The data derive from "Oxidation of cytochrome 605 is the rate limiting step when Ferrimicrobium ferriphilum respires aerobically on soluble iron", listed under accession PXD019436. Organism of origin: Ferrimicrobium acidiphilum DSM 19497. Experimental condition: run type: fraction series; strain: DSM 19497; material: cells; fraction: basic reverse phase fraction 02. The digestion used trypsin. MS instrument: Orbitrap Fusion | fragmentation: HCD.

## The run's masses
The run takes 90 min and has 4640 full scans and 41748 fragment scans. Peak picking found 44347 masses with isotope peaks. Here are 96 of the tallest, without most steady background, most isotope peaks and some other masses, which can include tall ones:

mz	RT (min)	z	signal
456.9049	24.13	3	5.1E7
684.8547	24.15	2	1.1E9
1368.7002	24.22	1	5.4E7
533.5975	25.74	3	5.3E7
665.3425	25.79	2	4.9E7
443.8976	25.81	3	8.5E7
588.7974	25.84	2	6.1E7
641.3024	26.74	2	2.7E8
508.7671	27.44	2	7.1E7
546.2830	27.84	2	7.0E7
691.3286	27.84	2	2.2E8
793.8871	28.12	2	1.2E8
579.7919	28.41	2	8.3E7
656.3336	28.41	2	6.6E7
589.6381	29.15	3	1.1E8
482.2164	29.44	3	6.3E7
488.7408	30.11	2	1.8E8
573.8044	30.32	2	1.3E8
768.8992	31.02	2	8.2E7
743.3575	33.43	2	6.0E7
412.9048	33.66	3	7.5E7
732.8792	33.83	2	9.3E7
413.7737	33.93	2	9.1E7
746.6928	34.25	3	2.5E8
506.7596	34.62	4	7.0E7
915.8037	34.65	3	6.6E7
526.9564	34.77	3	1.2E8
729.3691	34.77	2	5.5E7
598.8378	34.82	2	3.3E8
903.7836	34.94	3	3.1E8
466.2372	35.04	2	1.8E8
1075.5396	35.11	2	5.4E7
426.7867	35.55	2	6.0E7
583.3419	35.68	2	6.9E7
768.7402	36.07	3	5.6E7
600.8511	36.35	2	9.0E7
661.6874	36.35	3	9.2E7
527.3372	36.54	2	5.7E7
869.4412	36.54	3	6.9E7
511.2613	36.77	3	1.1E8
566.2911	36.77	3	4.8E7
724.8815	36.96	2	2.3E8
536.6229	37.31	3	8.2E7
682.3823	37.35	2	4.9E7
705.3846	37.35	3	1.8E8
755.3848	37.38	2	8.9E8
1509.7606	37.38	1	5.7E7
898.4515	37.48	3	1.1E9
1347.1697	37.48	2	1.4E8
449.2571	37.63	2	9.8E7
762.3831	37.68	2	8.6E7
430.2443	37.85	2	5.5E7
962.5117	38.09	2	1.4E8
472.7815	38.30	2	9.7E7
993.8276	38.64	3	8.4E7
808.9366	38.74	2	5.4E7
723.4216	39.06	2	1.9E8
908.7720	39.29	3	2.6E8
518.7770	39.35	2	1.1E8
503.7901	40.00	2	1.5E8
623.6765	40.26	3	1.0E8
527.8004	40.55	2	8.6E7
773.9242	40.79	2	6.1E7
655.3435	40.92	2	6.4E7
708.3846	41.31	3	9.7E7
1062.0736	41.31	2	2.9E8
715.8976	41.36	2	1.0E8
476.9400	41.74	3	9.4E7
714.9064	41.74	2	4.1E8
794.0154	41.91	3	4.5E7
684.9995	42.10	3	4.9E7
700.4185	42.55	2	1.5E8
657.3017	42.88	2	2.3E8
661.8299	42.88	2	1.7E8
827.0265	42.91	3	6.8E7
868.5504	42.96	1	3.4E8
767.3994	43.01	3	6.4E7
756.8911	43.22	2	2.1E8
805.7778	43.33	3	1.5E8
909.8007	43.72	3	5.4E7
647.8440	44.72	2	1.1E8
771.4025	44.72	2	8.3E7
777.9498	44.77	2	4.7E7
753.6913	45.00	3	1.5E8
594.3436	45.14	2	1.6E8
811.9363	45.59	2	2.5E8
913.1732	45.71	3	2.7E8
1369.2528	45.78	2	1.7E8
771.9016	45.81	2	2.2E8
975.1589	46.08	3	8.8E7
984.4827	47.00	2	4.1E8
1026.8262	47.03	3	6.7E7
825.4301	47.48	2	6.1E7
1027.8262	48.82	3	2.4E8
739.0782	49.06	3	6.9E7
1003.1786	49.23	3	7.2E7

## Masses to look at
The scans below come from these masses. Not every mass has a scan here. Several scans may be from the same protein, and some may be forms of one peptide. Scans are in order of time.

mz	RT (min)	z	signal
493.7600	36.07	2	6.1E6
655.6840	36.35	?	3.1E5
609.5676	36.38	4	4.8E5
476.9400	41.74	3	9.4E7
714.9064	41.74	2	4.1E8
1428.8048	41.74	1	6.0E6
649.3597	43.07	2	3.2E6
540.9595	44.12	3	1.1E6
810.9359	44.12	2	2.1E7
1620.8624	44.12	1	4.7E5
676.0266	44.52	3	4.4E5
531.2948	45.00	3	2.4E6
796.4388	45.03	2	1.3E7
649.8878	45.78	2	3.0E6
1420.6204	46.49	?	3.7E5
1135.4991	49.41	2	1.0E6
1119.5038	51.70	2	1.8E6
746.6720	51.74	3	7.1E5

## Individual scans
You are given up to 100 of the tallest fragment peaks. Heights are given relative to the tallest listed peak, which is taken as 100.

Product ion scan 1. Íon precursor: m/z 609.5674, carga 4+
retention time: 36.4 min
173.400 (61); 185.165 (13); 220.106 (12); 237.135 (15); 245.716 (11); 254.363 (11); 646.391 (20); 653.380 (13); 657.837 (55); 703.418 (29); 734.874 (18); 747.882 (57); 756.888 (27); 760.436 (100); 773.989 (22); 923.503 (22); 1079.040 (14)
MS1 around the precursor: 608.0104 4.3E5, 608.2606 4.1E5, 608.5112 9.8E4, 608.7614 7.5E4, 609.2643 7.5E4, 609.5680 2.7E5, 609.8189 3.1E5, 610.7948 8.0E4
Sequences that fit:
1) VHMSAIGHPLVGDPTYGGSSALLR - good, 90%
Source protein: Pseudouridine synthase (rluD, A0A0D8FUJ1)
Ion assignments: 760.436 (y8), 747.882 (b15-H2O²⁺), 657.837 (b13²⁺), 703.418 (y7), 756.888 (b15²⁺), 923.503 (y9), 646.391 (y6), 237.135 (b2)

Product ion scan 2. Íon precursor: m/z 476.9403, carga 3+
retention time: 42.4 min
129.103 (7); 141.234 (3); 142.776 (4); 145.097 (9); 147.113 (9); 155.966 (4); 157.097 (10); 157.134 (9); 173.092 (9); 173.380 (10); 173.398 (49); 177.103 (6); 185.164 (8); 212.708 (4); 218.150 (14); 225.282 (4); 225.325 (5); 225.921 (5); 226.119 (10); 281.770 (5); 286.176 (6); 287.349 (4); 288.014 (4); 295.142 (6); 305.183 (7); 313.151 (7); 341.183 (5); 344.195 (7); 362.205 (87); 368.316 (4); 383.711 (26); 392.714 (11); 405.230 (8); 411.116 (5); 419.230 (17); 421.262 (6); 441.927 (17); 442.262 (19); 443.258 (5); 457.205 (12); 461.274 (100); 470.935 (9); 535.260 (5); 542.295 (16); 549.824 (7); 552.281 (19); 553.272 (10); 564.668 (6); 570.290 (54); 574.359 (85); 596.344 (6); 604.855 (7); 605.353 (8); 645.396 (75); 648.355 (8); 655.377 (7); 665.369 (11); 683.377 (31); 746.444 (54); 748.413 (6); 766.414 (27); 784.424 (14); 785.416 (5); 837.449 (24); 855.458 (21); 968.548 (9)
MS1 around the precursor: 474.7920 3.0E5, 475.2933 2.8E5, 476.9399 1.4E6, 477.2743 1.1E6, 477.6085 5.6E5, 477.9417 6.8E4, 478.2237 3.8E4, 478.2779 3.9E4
Sequences that fit:
1) SPQSGLLTALVGSAK - good, 95%
Source protein: Lipoprotein (FEAC_17750, A0A0D8FT10)
Ion assignments: 461.274 (y5), 362.205 (y4), 574.359 (y6), 645.396 (y7), 570.290 (b6), 746.444 (y8), 683.377 (b7), 766.414 (b8-H2O), 837.449 (b9-H2O), 855.458 (b9), 552.281 (b6-H2O), 542.295 (a6), 784.424 (b8), 218.150 (y2), 457.205 (b5), 665.369 (b7-H2O), 226.119 (PQ internal), 157.097 (a2), 173.092 (y4-NH3²⁺), 147.113 (y1), 470.935 (p-H2O³⁺), 968.548 (b10), 305.183 (y3), 313.151 (b3), 655.377 (a7), 344.195 (y4-H2O), 129.103 (y1-H2O), 596.344 (PQSGLL internal), 295.142 (b3-H2O), 286.176 (LTA internal), 421.262 (y9-H2O²⁺), 443.258 (y5-H2O)

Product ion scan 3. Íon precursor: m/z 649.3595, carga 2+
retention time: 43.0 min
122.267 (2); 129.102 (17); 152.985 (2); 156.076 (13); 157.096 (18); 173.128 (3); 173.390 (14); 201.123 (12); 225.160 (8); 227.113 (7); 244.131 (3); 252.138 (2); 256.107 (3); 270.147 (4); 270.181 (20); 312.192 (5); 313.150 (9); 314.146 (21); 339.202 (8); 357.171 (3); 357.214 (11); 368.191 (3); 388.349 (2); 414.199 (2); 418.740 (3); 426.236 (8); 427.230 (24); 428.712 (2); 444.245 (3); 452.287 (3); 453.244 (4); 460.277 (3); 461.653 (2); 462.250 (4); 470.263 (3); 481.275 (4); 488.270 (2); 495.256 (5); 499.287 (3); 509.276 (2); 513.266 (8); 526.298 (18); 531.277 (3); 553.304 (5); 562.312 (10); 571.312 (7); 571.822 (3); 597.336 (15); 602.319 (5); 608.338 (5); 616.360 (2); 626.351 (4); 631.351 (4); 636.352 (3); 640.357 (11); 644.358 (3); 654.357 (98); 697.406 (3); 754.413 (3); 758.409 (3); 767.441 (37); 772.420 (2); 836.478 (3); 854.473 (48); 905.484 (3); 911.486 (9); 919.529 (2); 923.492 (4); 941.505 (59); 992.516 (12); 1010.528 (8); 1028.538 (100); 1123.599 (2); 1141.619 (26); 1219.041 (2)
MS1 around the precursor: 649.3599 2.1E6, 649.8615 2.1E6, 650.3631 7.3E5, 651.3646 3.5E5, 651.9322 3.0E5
Sequences that fit:
1) GVLSSSLGAVLSAH - firm, 99%
Source protein: Lipoprotein (FEAC_17750, A0A0D8FT10)
Ion assignments: 1028.538 (y11), 654.357 (y7), 941.505 (y10), 854.473 (y9), 767.441 (y8), 1141.619 (y12), 427.230 (y4), 314.146 (y3), 270.181 (b3), 157.096 (b2), 526.298 (y5), 129.102 (a2), 597.336 (y6), 156.076 (y1), 201.123 (LS internal), 640.357 (p-H2O²⁺), 357.214 (b4), 562.312 (y12-H2O²⁺), 339.202 (b4-H2O), 426.236 (b5-H2O), 1010.528 (y11-H2O), 513.266 (b6-H2O), 571.312 (y12²⁺), 227.113 (y2), 923.492 (y10-H2O), 626.351 (b7-H2O), 462.250 (y10-H2O²⁺), 531.277 (b6), 636.352 (y7-H2O), 444.245 (b5), 173.128 (LS-CO internal), 754.413 (b9-H2O), 644.358 (b7), 772.420 (b9)

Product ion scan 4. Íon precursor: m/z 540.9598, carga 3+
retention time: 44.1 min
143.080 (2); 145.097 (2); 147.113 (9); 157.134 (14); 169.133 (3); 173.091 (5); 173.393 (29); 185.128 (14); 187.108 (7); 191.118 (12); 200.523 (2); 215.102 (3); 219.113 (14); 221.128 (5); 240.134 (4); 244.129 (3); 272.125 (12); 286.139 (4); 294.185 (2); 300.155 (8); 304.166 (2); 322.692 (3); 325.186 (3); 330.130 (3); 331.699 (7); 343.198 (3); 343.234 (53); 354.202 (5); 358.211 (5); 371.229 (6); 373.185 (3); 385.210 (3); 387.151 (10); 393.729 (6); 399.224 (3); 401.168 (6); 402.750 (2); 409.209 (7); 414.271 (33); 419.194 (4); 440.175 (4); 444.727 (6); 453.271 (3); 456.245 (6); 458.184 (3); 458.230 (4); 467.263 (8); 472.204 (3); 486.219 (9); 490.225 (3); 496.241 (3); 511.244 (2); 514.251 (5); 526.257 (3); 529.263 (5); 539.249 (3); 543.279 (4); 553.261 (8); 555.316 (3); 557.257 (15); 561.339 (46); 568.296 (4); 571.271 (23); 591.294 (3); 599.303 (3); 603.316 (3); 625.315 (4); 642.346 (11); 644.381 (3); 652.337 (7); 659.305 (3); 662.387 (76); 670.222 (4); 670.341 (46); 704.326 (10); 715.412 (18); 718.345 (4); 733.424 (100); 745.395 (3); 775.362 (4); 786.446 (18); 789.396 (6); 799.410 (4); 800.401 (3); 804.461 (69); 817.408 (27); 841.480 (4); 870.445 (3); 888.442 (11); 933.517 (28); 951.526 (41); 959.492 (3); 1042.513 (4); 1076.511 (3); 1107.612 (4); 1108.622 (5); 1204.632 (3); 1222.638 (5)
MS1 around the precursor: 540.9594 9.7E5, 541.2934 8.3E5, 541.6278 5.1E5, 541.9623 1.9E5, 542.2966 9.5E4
Sequences that fit:
1) IADVN[Deamidated]GVFAATFAPVK - firm, 99%
Source protein: Lipoprotein (FEAC_17750, A0A0D8FT10)
Ion assignments: 733.424 (y7), 662.387 (y6), 804.461 (y8), 343.234 (y3), 670.341 (b7), 561.339 (y5), 951.526 (y9), 414.271 (y4), 933.517 (y9-H2O), 817.408 (b8), 571.271 (b6), 715.412 (y7-H2O), 786.446 (y8-H2O), 157.134 (a2), 185.128 (b2), 219.113 (FA internal), 272.125 (VN[Deamidated]G internal), 191.118 (FA-CO internal), 888.442 (b9), 642.346 (a7), 387.151 (DVN[Deamidated]G internal), 147.113 (y1), 300.155 (b3), 553.261 (b6-H2O), 467.263 (y9-H2O²⁺), 331.699 (y6²⁺), 187.108 (DV-CO internal), 393.729 (y8-H2O²⁺), 401.168 (ADVN[Deamidated] internal), 371.229 (a4), 358.211 (y7-H2O²⁺), 514.251 (b5), 173.091 (AT internal), 1222.638 (y12), 1108.622 (y11 isotope), 419.194 (N[Deamidated]GVF internal), 1107.612 (y11), 1042.513 (b11-H2O), 543.279 (a6), 286.139 (ADV internal), 603.316 (y12-NH3²⁺), 1204.632 (y12-H2O), 244.129 (AAT internal), 215.102 (DV internal), 644.381 (y6-H2O), 399.224 (b4), 496.241 (b5-H2O), 322.692 (y6-H2O²⁺), 745.395 (y15-H2O²⁺), 330.130 (DVN[Deamidated] internal), 145.097 (AT-CO internal), 304.166 (GVF internal), 143.080 (AA internal)

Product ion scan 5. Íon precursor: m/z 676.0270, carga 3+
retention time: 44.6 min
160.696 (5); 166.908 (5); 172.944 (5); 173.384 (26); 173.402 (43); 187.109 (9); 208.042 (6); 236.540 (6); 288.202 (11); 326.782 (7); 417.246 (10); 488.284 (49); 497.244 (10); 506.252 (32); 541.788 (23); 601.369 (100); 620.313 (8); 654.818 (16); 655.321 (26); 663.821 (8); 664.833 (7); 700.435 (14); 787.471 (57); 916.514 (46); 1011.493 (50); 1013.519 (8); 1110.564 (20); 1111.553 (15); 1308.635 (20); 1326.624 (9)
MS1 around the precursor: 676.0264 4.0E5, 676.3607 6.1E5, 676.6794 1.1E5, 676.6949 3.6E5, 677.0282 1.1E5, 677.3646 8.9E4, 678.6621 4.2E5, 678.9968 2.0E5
Sequences that fit:
1) VGLVHAM[Oxidation]ATDVESVLAELR - good, 90%
Source protein: DegV domain-containing protein (FEAC_18170, A0A0D8FT53)
Ion assignments: 601.369 (y5), 787.471 (y7), 1011.493 (b10), 488.284 (y4), 916.514 (y8), 506.252 (b10²⁺), 1308.635 (b13-H2O), 1110.564 (b11), 654.818 (b13-H2O²⁺), 700.435 (y6), 288.202 (y2), 417.246 (y3), 497.244 (b10-H2O²⁺), 1326.624 (b13), 187.109 (SV internal), 663.821 (b13²⁺), 620.313 (b12²⁺)

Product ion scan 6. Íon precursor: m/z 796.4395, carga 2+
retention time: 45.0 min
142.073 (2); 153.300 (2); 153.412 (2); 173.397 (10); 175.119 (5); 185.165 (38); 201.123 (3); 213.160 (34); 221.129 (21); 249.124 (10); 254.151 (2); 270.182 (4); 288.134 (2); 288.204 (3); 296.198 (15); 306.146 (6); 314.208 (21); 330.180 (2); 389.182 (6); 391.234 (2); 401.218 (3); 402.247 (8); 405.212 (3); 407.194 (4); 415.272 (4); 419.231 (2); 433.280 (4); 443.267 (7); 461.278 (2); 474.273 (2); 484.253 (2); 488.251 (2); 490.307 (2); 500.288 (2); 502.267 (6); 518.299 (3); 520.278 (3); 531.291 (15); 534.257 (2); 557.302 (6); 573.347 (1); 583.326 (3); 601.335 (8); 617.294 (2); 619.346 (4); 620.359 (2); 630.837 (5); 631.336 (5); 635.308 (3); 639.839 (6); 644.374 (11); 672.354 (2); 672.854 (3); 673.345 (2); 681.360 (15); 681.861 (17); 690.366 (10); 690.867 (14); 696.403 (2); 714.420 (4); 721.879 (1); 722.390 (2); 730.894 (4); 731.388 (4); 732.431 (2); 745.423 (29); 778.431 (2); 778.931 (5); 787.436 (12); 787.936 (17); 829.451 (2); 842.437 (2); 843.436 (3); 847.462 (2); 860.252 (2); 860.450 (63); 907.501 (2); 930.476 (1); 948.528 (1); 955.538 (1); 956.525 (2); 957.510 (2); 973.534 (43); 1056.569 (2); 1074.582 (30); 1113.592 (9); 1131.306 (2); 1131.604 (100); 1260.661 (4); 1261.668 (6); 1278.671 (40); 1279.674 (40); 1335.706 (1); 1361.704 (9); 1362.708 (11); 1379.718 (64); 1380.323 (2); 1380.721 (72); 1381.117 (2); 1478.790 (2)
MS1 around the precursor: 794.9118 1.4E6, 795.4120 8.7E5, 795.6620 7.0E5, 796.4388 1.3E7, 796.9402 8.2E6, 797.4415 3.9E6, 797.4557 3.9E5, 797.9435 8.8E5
Sequences that fit:
1) IVTFGTLDTLENLR - firm, 99%
Source protein: DegV domain-containing protein (FEAC_18170, A0A0D8FT53)
Ion assignments: 1131.604 (y10), 1380.721 (y12 isotope), 1379.718 (y12), 860.450 (y7), 973.534 (y8), 1279.674 (y11 isotope), 1278.671 (y11), 185.165 (a2), 213.160 (b2), 1074.582 (y9), 745.423 (y6), 221.129 (TF-CO internal), 314.208 (b3), 681.861 (y12-H2O²⁺ isotope), 787.936 (p-H2O²⁺ isotope), 681.360 (y12-H2O²⁺), 531.291 (y4), 296.198 (b3-H2O), 690.867 (y12²⁺ isotope), 787.436 (p-H2O²⁺), 644.374 (y5), 1362.708 (y12-H2O isotope), 249.124 (TF internal), 690.366 (y12²⁺), 1113.592 (y10-H2O), 1361.704 (y12-H2O), 402.247 (y3), 601.335 (b6-H2O), 443.267 (b4-H2O), 639.839 (y11²⁺), 306.146 (TFG internal), 1261.668 (y11-H2O isotope), 557.302 (y10-H2O²⁺), 631.336 (y11-H2O²⁺ isotope), 175.119 (y1), 630.837 (y11-H2O²⁺), 407.194 (TFGT internal), 1260.661 (y11-H2O), 433.280 (a4), 714.420 (b7-H2O), 731.388 (y13-NH3²⁺), 730.894 (y13-H2O²⁺), 619.346 (b6), 201.123 (VT internal), 288.204 (y2), 518.299 (b5), 405.212 (VTFG internal), 500.288 (b5-H2O), 419.231 (FGTL internal), 1478.790 (y13), 288.134 (TFG-H2O internal), 461.278 (b4), 829.451 (b8-H2O), 842.437 (y7-H2O), 847.462 (b8), 732.431 (b7), 1056.569 (y9-H2O), 490.307 (a5)

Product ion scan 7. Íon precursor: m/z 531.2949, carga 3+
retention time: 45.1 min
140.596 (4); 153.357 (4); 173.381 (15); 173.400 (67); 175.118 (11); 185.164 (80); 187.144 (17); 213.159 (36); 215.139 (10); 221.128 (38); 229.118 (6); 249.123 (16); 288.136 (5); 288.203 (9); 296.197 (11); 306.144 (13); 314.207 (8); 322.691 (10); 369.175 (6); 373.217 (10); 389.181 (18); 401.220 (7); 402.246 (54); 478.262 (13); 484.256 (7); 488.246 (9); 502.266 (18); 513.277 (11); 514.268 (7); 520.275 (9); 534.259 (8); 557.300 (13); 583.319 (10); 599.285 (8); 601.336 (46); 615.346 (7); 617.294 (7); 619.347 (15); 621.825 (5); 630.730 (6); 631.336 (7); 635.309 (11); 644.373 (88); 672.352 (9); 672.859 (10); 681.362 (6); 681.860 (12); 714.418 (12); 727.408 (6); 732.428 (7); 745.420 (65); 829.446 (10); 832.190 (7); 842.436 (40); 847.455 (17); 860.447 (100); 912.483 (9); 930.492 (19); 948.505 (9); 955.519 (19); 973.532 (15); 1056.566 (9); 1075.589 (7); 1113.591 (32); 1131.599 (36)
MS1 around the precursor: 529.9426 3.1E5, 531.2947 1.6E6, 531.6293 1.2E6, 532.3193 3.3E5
Same neutral mass as scan 6, in a different charge state and at about the same time. The peaks in common include that scan's y1, y2, y3, y5, y6, y7, y8 and y10.
Sequences that fit:
1) IVTFGTLDTLENLR - firm, 99%
Source protein: DegV domain-containing protein (FEAC_18170, A0A0D8FT53)
Ion assignments: 860.447 (y7), 644.373 (y5), 185.164 (a2), 745.420 (y6), 402.246 (y3), 601.336 (b6-H2O), 842.436 (y7-H2O), 221.128 (TF-CO internal), 213.159 (b2), 1131.599 (y10), 1113.591 (y10-H2O), 955.519 (y8-H2O), 930.492 (b9-H2O), 847.455 (b8), 187.144 (TL-CO internal), 249.123 (TF internal), 973.532 (y8), 619.347 (b6), 478.262 (y8-H2O²⁺), 306.144 (TFG internal), 557.300 (y10-H2O²⁺), 714.418 (b7-H2O), 513.277 (y4-H2O), 175.118 (y1), 296.197 (b3-H2O), 215.139 (TL internal), 322.691 (y5²⁺), 829.446 (b8-H2O), 373.217 (y6²⁺), 288.203 (y2), 948.505 (b9), 1056.566 (y9-H2O), 314.207 (b3), 732.428 (b7), 727.408 (y6-H2O), 681.362 (y12-H2O²⁺), 229.118 (LD internal), 288.136 (TFG-H2O internal)

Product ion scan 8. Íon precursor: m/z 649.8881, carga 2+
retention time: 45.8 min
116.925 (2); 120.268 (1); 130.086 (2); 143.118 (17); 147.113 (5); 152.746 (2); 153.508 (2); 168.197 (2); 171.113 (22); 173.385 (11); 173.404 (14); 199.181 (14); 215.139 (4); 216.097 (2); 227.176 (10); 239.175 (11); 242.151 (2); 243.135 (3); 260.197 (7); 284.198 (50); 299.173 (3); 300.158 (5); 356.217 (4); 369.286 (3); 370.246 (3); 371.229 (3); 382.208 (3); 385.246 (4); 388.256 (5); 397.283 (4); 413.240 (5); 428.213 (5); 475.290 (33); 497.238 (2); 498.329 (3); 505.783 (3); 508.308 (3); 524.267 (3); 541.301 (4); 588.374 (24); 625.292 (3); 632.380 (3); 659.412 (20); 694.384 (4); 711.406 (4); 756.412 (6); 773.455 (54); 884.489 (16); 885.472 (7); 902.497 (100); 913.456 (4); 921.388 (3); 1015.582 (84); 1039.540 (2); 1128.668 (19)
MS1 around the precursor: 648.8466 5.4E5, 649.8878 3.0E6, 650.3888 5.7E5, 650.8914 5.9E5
Sequences that fit:
1) GLLLENALSQLK - firm, 99%
Source protein: MerR family regulatory protein (FEAC_03430, A0A0D8FXU3)
Ion assignments: 902.497 (y8), 1015.582 (y9), 773.455 (y7), 284.198 (b3), 475.290 (y4), 588.374 (y5), 171.113 (b2), 659.412 (y6), 1128.668 (y10), 143.118 (a2), 884.489 (y8-H2O), 199.181 (LL-CO internal), 227.176 (LL internal), 260.197 (y2), 885.472 (y8-NH3), 147.113 (y1), 388.256 (y3), 428.213 (LENA internal), 356.217 (LLE internal), 694.384 (b7-NH3), 215.139 (LE-CO internal), 711.406 (b7), 397.283 (b4), 371.229 (y3-NH3), 243.135 (LE internal), 370.246 (y3-H2O), 299.173 (NAL internal), 369.286 (a4), 242.151 (QL internal), 216.097 (SQ internal), 130.086 (y1-NH3)

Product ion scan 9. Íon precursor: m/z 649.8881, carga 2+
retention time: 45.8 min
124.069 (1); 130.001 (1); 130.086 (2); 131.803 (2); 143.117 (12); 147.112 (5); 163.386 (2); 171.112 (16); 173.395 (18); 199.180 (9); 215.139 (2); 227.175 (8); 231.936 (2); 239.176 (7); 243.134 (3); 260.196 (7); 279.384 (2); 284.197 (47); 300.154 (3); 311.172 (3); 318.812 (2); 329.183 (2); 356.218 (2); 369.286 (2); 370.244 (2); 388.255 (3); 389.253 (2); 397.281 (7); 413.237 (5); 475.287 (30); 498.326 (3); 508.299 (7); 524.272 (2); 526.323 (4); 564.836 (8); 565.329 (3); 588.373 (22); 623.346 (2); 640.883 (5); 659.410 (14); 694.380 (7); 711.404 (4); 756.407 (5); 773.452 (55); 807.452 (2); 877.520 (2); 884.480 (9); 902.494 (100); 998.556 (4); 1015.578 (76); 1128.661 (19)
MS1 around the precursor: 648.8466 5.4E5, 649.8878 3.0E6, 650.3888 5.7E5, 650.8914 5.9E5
The same precursor as scan 8 and at about the same time. The peaks in common include that scan's y3, y4, y5, y6, y7, y8, y9 and y10.
Sequences that fit:
1) GLLLENALSQLK - firm, 99%
Source protein: MerR family regulatory protein (FEAC_03430, A0A0D8FXU3)
Ion assignments: 902.494 (y8), 1015.578 (y9), 773.452 (y7), 284.197 (b3), 475.287 (y4), 588.373 (y5), 1128.661 (y10), 171.112 (b2), 659.410 (y6), 143.117 (a2), 884.480 (y8-H2O), 199.180 (LL-CO internal), 227.175 (LL internal), 564.836 (y10²⁺), 397.281 (b4), 260.196 (y2), 694.380 (b7-NH3), 640.883 (p-H2O²⁺), 147.112 (y1), 998.556 (y9-NH3), 711.404 (b7), 526.323 (b5), 243.134 (LE internal), 498.326 (a5), 388.255 (y3), 311.172 (LSQ-H2O internal), 130.086 (y1-NH3), 215.139 (LE-CO internal), 369.286 (a4), 356.218 (LLE internal), 370.244 (y3-H2O), 329.183 (LSQ internal), 623.346 (b6-NH3)

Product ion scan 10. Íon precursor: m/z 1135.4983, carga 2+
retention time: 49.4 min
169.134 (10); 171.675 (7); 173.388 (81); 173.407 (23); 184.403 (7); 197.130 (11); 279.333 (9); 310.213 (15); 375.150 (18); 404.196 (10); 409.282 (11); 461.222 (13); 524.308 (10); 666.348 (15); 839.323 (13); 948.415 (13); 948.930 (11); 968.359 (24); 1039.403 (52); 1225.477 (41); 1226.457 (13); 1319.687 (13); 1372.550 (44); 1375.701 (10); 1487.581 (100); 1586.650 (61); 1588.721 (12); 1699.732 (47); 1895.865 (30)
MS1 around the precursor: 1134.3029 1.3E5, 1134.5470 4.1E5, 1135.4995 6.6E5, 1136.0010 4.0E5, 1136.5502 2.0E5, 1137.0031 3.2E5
Sequences that fit:
1) ASDTPVLVDFWAEW[Dioxidation]C[Carbamidomethyl]GPC[Carbamidomethyl]K - good, 90%
Source protein: Thioredoxin (trxA2, A0A0D8FT52)
Ion assignments: 1487.581 (y11), 1586.650 (y12), 1039.403 (y8), 1699.732 (y13), 1372.550 (y10), 1225.477 (y9), 1895.865 (y15), 968.359 (y7), 375.150 (b4), 666.348 (b7-H2O), 310.213 (PVL internal), 948.415 (y15²⁺), 839.323 (y6), 461.222 (y4), 197.130 (PV internal), 409.282 (PVLV internal), 524.308 (PVLVD internal), 404.196 (y3), 169.134 (PV-CO internal)

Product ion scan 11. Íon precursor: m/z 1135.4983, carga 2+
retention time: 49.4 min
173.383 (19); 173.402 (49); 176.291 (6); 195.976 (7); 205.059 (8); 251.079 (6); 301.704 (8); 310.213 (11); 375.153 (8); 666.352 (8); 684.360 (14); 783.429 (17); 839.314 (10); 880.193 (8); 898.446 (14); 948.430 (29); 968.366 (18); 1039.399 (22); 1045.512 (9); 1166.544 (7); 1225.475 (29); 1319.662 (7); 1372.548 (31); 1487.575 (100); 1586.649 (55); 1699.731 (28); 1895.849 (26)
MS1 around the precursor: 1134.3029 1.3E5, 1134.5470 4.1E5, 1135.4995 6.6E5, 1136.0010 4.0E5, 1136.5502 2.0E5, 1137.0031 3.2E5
The same precursor as scan 10 and at about the same time. The peaks in common include scan 10's y8, y9, y10, y11, y12, y13, y15 and y15²⁺.
Sequences that fit:
1) ASDTPVLVDFWAEW[Dioxidation]C[Carbamidomethyl]GPC[Carbamidomethyl]K - good, 85%
2) another sequence or form - speculative, 15%
Source protein: Thioredoxin (trxA2, A0A0D8FT52)
Ion assignments: 1487.575 (y11), 1586.649 (y12), 1372.548 (y10), 948.430 (y15²⁺), 1225.475 (y9), 1699.731 (y13), 1895.849 (y15), 1039.399 (y8), 968.366 (y7), 783.429 (b8), 898.446 (b9), 684.360 (b7), 310.213 (PVL internal), 839.314 (y6), 1045.512 (b10), 375.153 (b4), 666.352 (b7-H2O)

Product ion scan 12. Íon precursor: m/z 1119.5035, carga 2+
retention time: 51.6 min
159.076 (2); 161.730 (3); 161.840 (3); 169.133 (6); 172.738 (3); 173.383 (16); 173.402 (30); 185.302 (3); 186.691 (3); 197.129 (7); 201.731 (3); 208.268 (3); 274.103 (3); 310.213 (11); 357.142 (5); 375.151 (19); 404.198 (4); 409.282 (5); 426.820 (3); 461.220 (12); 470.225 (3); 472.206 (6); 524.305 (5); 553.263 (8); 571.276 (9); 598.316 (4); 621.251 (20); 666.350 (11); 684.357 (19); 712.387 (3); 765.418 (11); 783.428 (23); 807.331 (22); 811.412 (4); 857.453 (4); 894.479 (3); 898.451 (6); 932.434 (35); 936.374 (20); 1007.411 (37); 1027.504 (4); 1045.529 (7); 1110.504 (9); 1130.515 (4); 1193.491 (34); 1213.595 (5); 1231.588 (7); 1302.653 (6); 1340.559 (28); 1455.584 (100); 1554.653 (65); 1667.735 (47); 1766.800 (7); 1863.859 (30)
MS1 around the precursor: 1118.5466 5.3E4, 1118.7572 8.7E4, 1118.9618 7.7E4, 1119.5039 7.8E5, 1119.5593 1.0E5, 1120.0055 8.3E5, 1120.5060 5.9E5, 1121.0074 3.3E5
Against scan 10, the neutral mass is about 31.99 Da lighter. Recurring here: scan 10's b4, y3 and y4. Shifted by that mass: scan 10's y6 to 807.331, y7 to 936.374, y8 to 1007.411, y9 to 1193.491, y10 to 1340.559.
Sequences that fit:
1) ASDTPVLVDFWAEWC[Carbamidomethyl]GPC[Carbamidomethyl]K - firm, 99%
Source protein: Thioredoxin (trxA2, A0A0D8FT52)
Ion assignments: 1455.584 (y11), 1554.653 (y12), 1667.735 (y13), 1007.411 (y8), 932.434 (y15²⁺), 1193.491 (y9), 1863.859 (y15), 1340.559 (y10), 783.428 (b8), 807.331 (y6), 936.374 (y7), 621.251 (y5), 684.357 (b7), 375.151 (b4), 461.220 (y4), 765.418 (b8-H2O), 310.213 (PVL internal), 666.350 (b7-H2O), 1110.504 (p-H2O²⁺), 571.276 (b6), 553.263 (b6-H2O), 1766.800 (y14), 197.129 (PV internal), 1045.529 (b10), 898.451 (b9), 169.133 (PV-CO internal), 472.206 (b5), 409.282 (PVLV internal), 357.142 (b4-H2O), 1213.595 (b11-H2O), 404.198 (y3), 1027.504 (b10-H2O), 274.103 (b3), 159.076 (b2)

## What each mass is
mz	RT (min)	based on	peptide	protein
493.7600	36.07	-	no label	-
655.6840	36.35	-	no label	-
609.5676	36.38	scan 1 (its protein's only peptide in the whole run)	VHMSAIGHPLVGDPTYGGSSALLR	rluD (rests on one peptide)
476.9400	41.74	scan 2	SPQSGLLTALVGSAK	Lipoprotein (A0A0D8FT10)
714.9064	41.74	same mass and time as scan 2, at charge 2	SPQSGLLTALVGSAK	Lipoprotein (A0A0D8FT10)
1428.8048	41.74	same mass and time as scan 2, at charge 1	SPQSGLLTALVGSAK	Lipoprotein (A0A0D8FT10)
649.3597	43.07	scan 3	GVLSSSLGAVLSAH	Lipoprotein (A0A0D8FT10)
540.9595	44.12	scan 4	IADVN[Deamidated]GVFAATFAPVK	Lipoprotein (A0A0D8FT10)
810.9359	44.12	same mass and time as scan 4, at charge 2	IADVN[Deamidated]GVFAATFAPVK	Lipoprotein (A0A0D8FT10)
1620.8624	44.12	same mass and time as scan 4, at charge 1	IADVN[Deamidated]GVFAATFAPVK	Lipoprotein (A0A0D8FT10)
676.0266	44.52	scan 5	VGLVHAM[Oxidation]ATDVESVLAELR	DegV domain-containing protein (A0A0D8FT53)
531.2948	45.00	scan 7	IVTFGTLDTLENLR	DegV domain-containing protein (A0A0D8FT53)
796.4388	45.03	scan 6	IVTFGTLDTLENLR	DegV domain-containing protein (A0A0D8FT53)
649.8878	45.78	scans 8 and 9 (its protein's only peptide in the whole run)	GLLLENALSQLK	MerR family regulatory protein (A0A0D8FXU3) (rests on one peptide)
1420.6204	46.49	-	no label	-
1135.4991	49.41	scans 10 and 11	ASDTPVLVDFWAEW[Dioxidation]C[Carbamidomethyl]GPC[Carbamidomethyl]K	trxA2
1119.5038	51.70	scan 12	ASDTPVLVDFWAEWC[Carbamidomethyl]GPC[Carbamidomethyl]K	trxA2
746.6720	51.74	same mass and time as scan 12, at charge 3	ASDTPVLVDFWAEWC[Carbamidomethyl]GPC[Carbamidomethyl]K	trxA2

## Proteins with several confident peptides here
- Scans 2, 3 and 4: 3 peptides of Lipoprotein (FEAC_17750, A0A0D8FT10). These scans cover residues 170-184, 219-232 and 251-266 of its 307 residues.
- Scans 5, 6 and 7: 2 peptides of DegV domain-containing protein (FEAC_18170, A0A0D8FT53). These scans cover residues 154-167 and 225-243 of its 279 residues.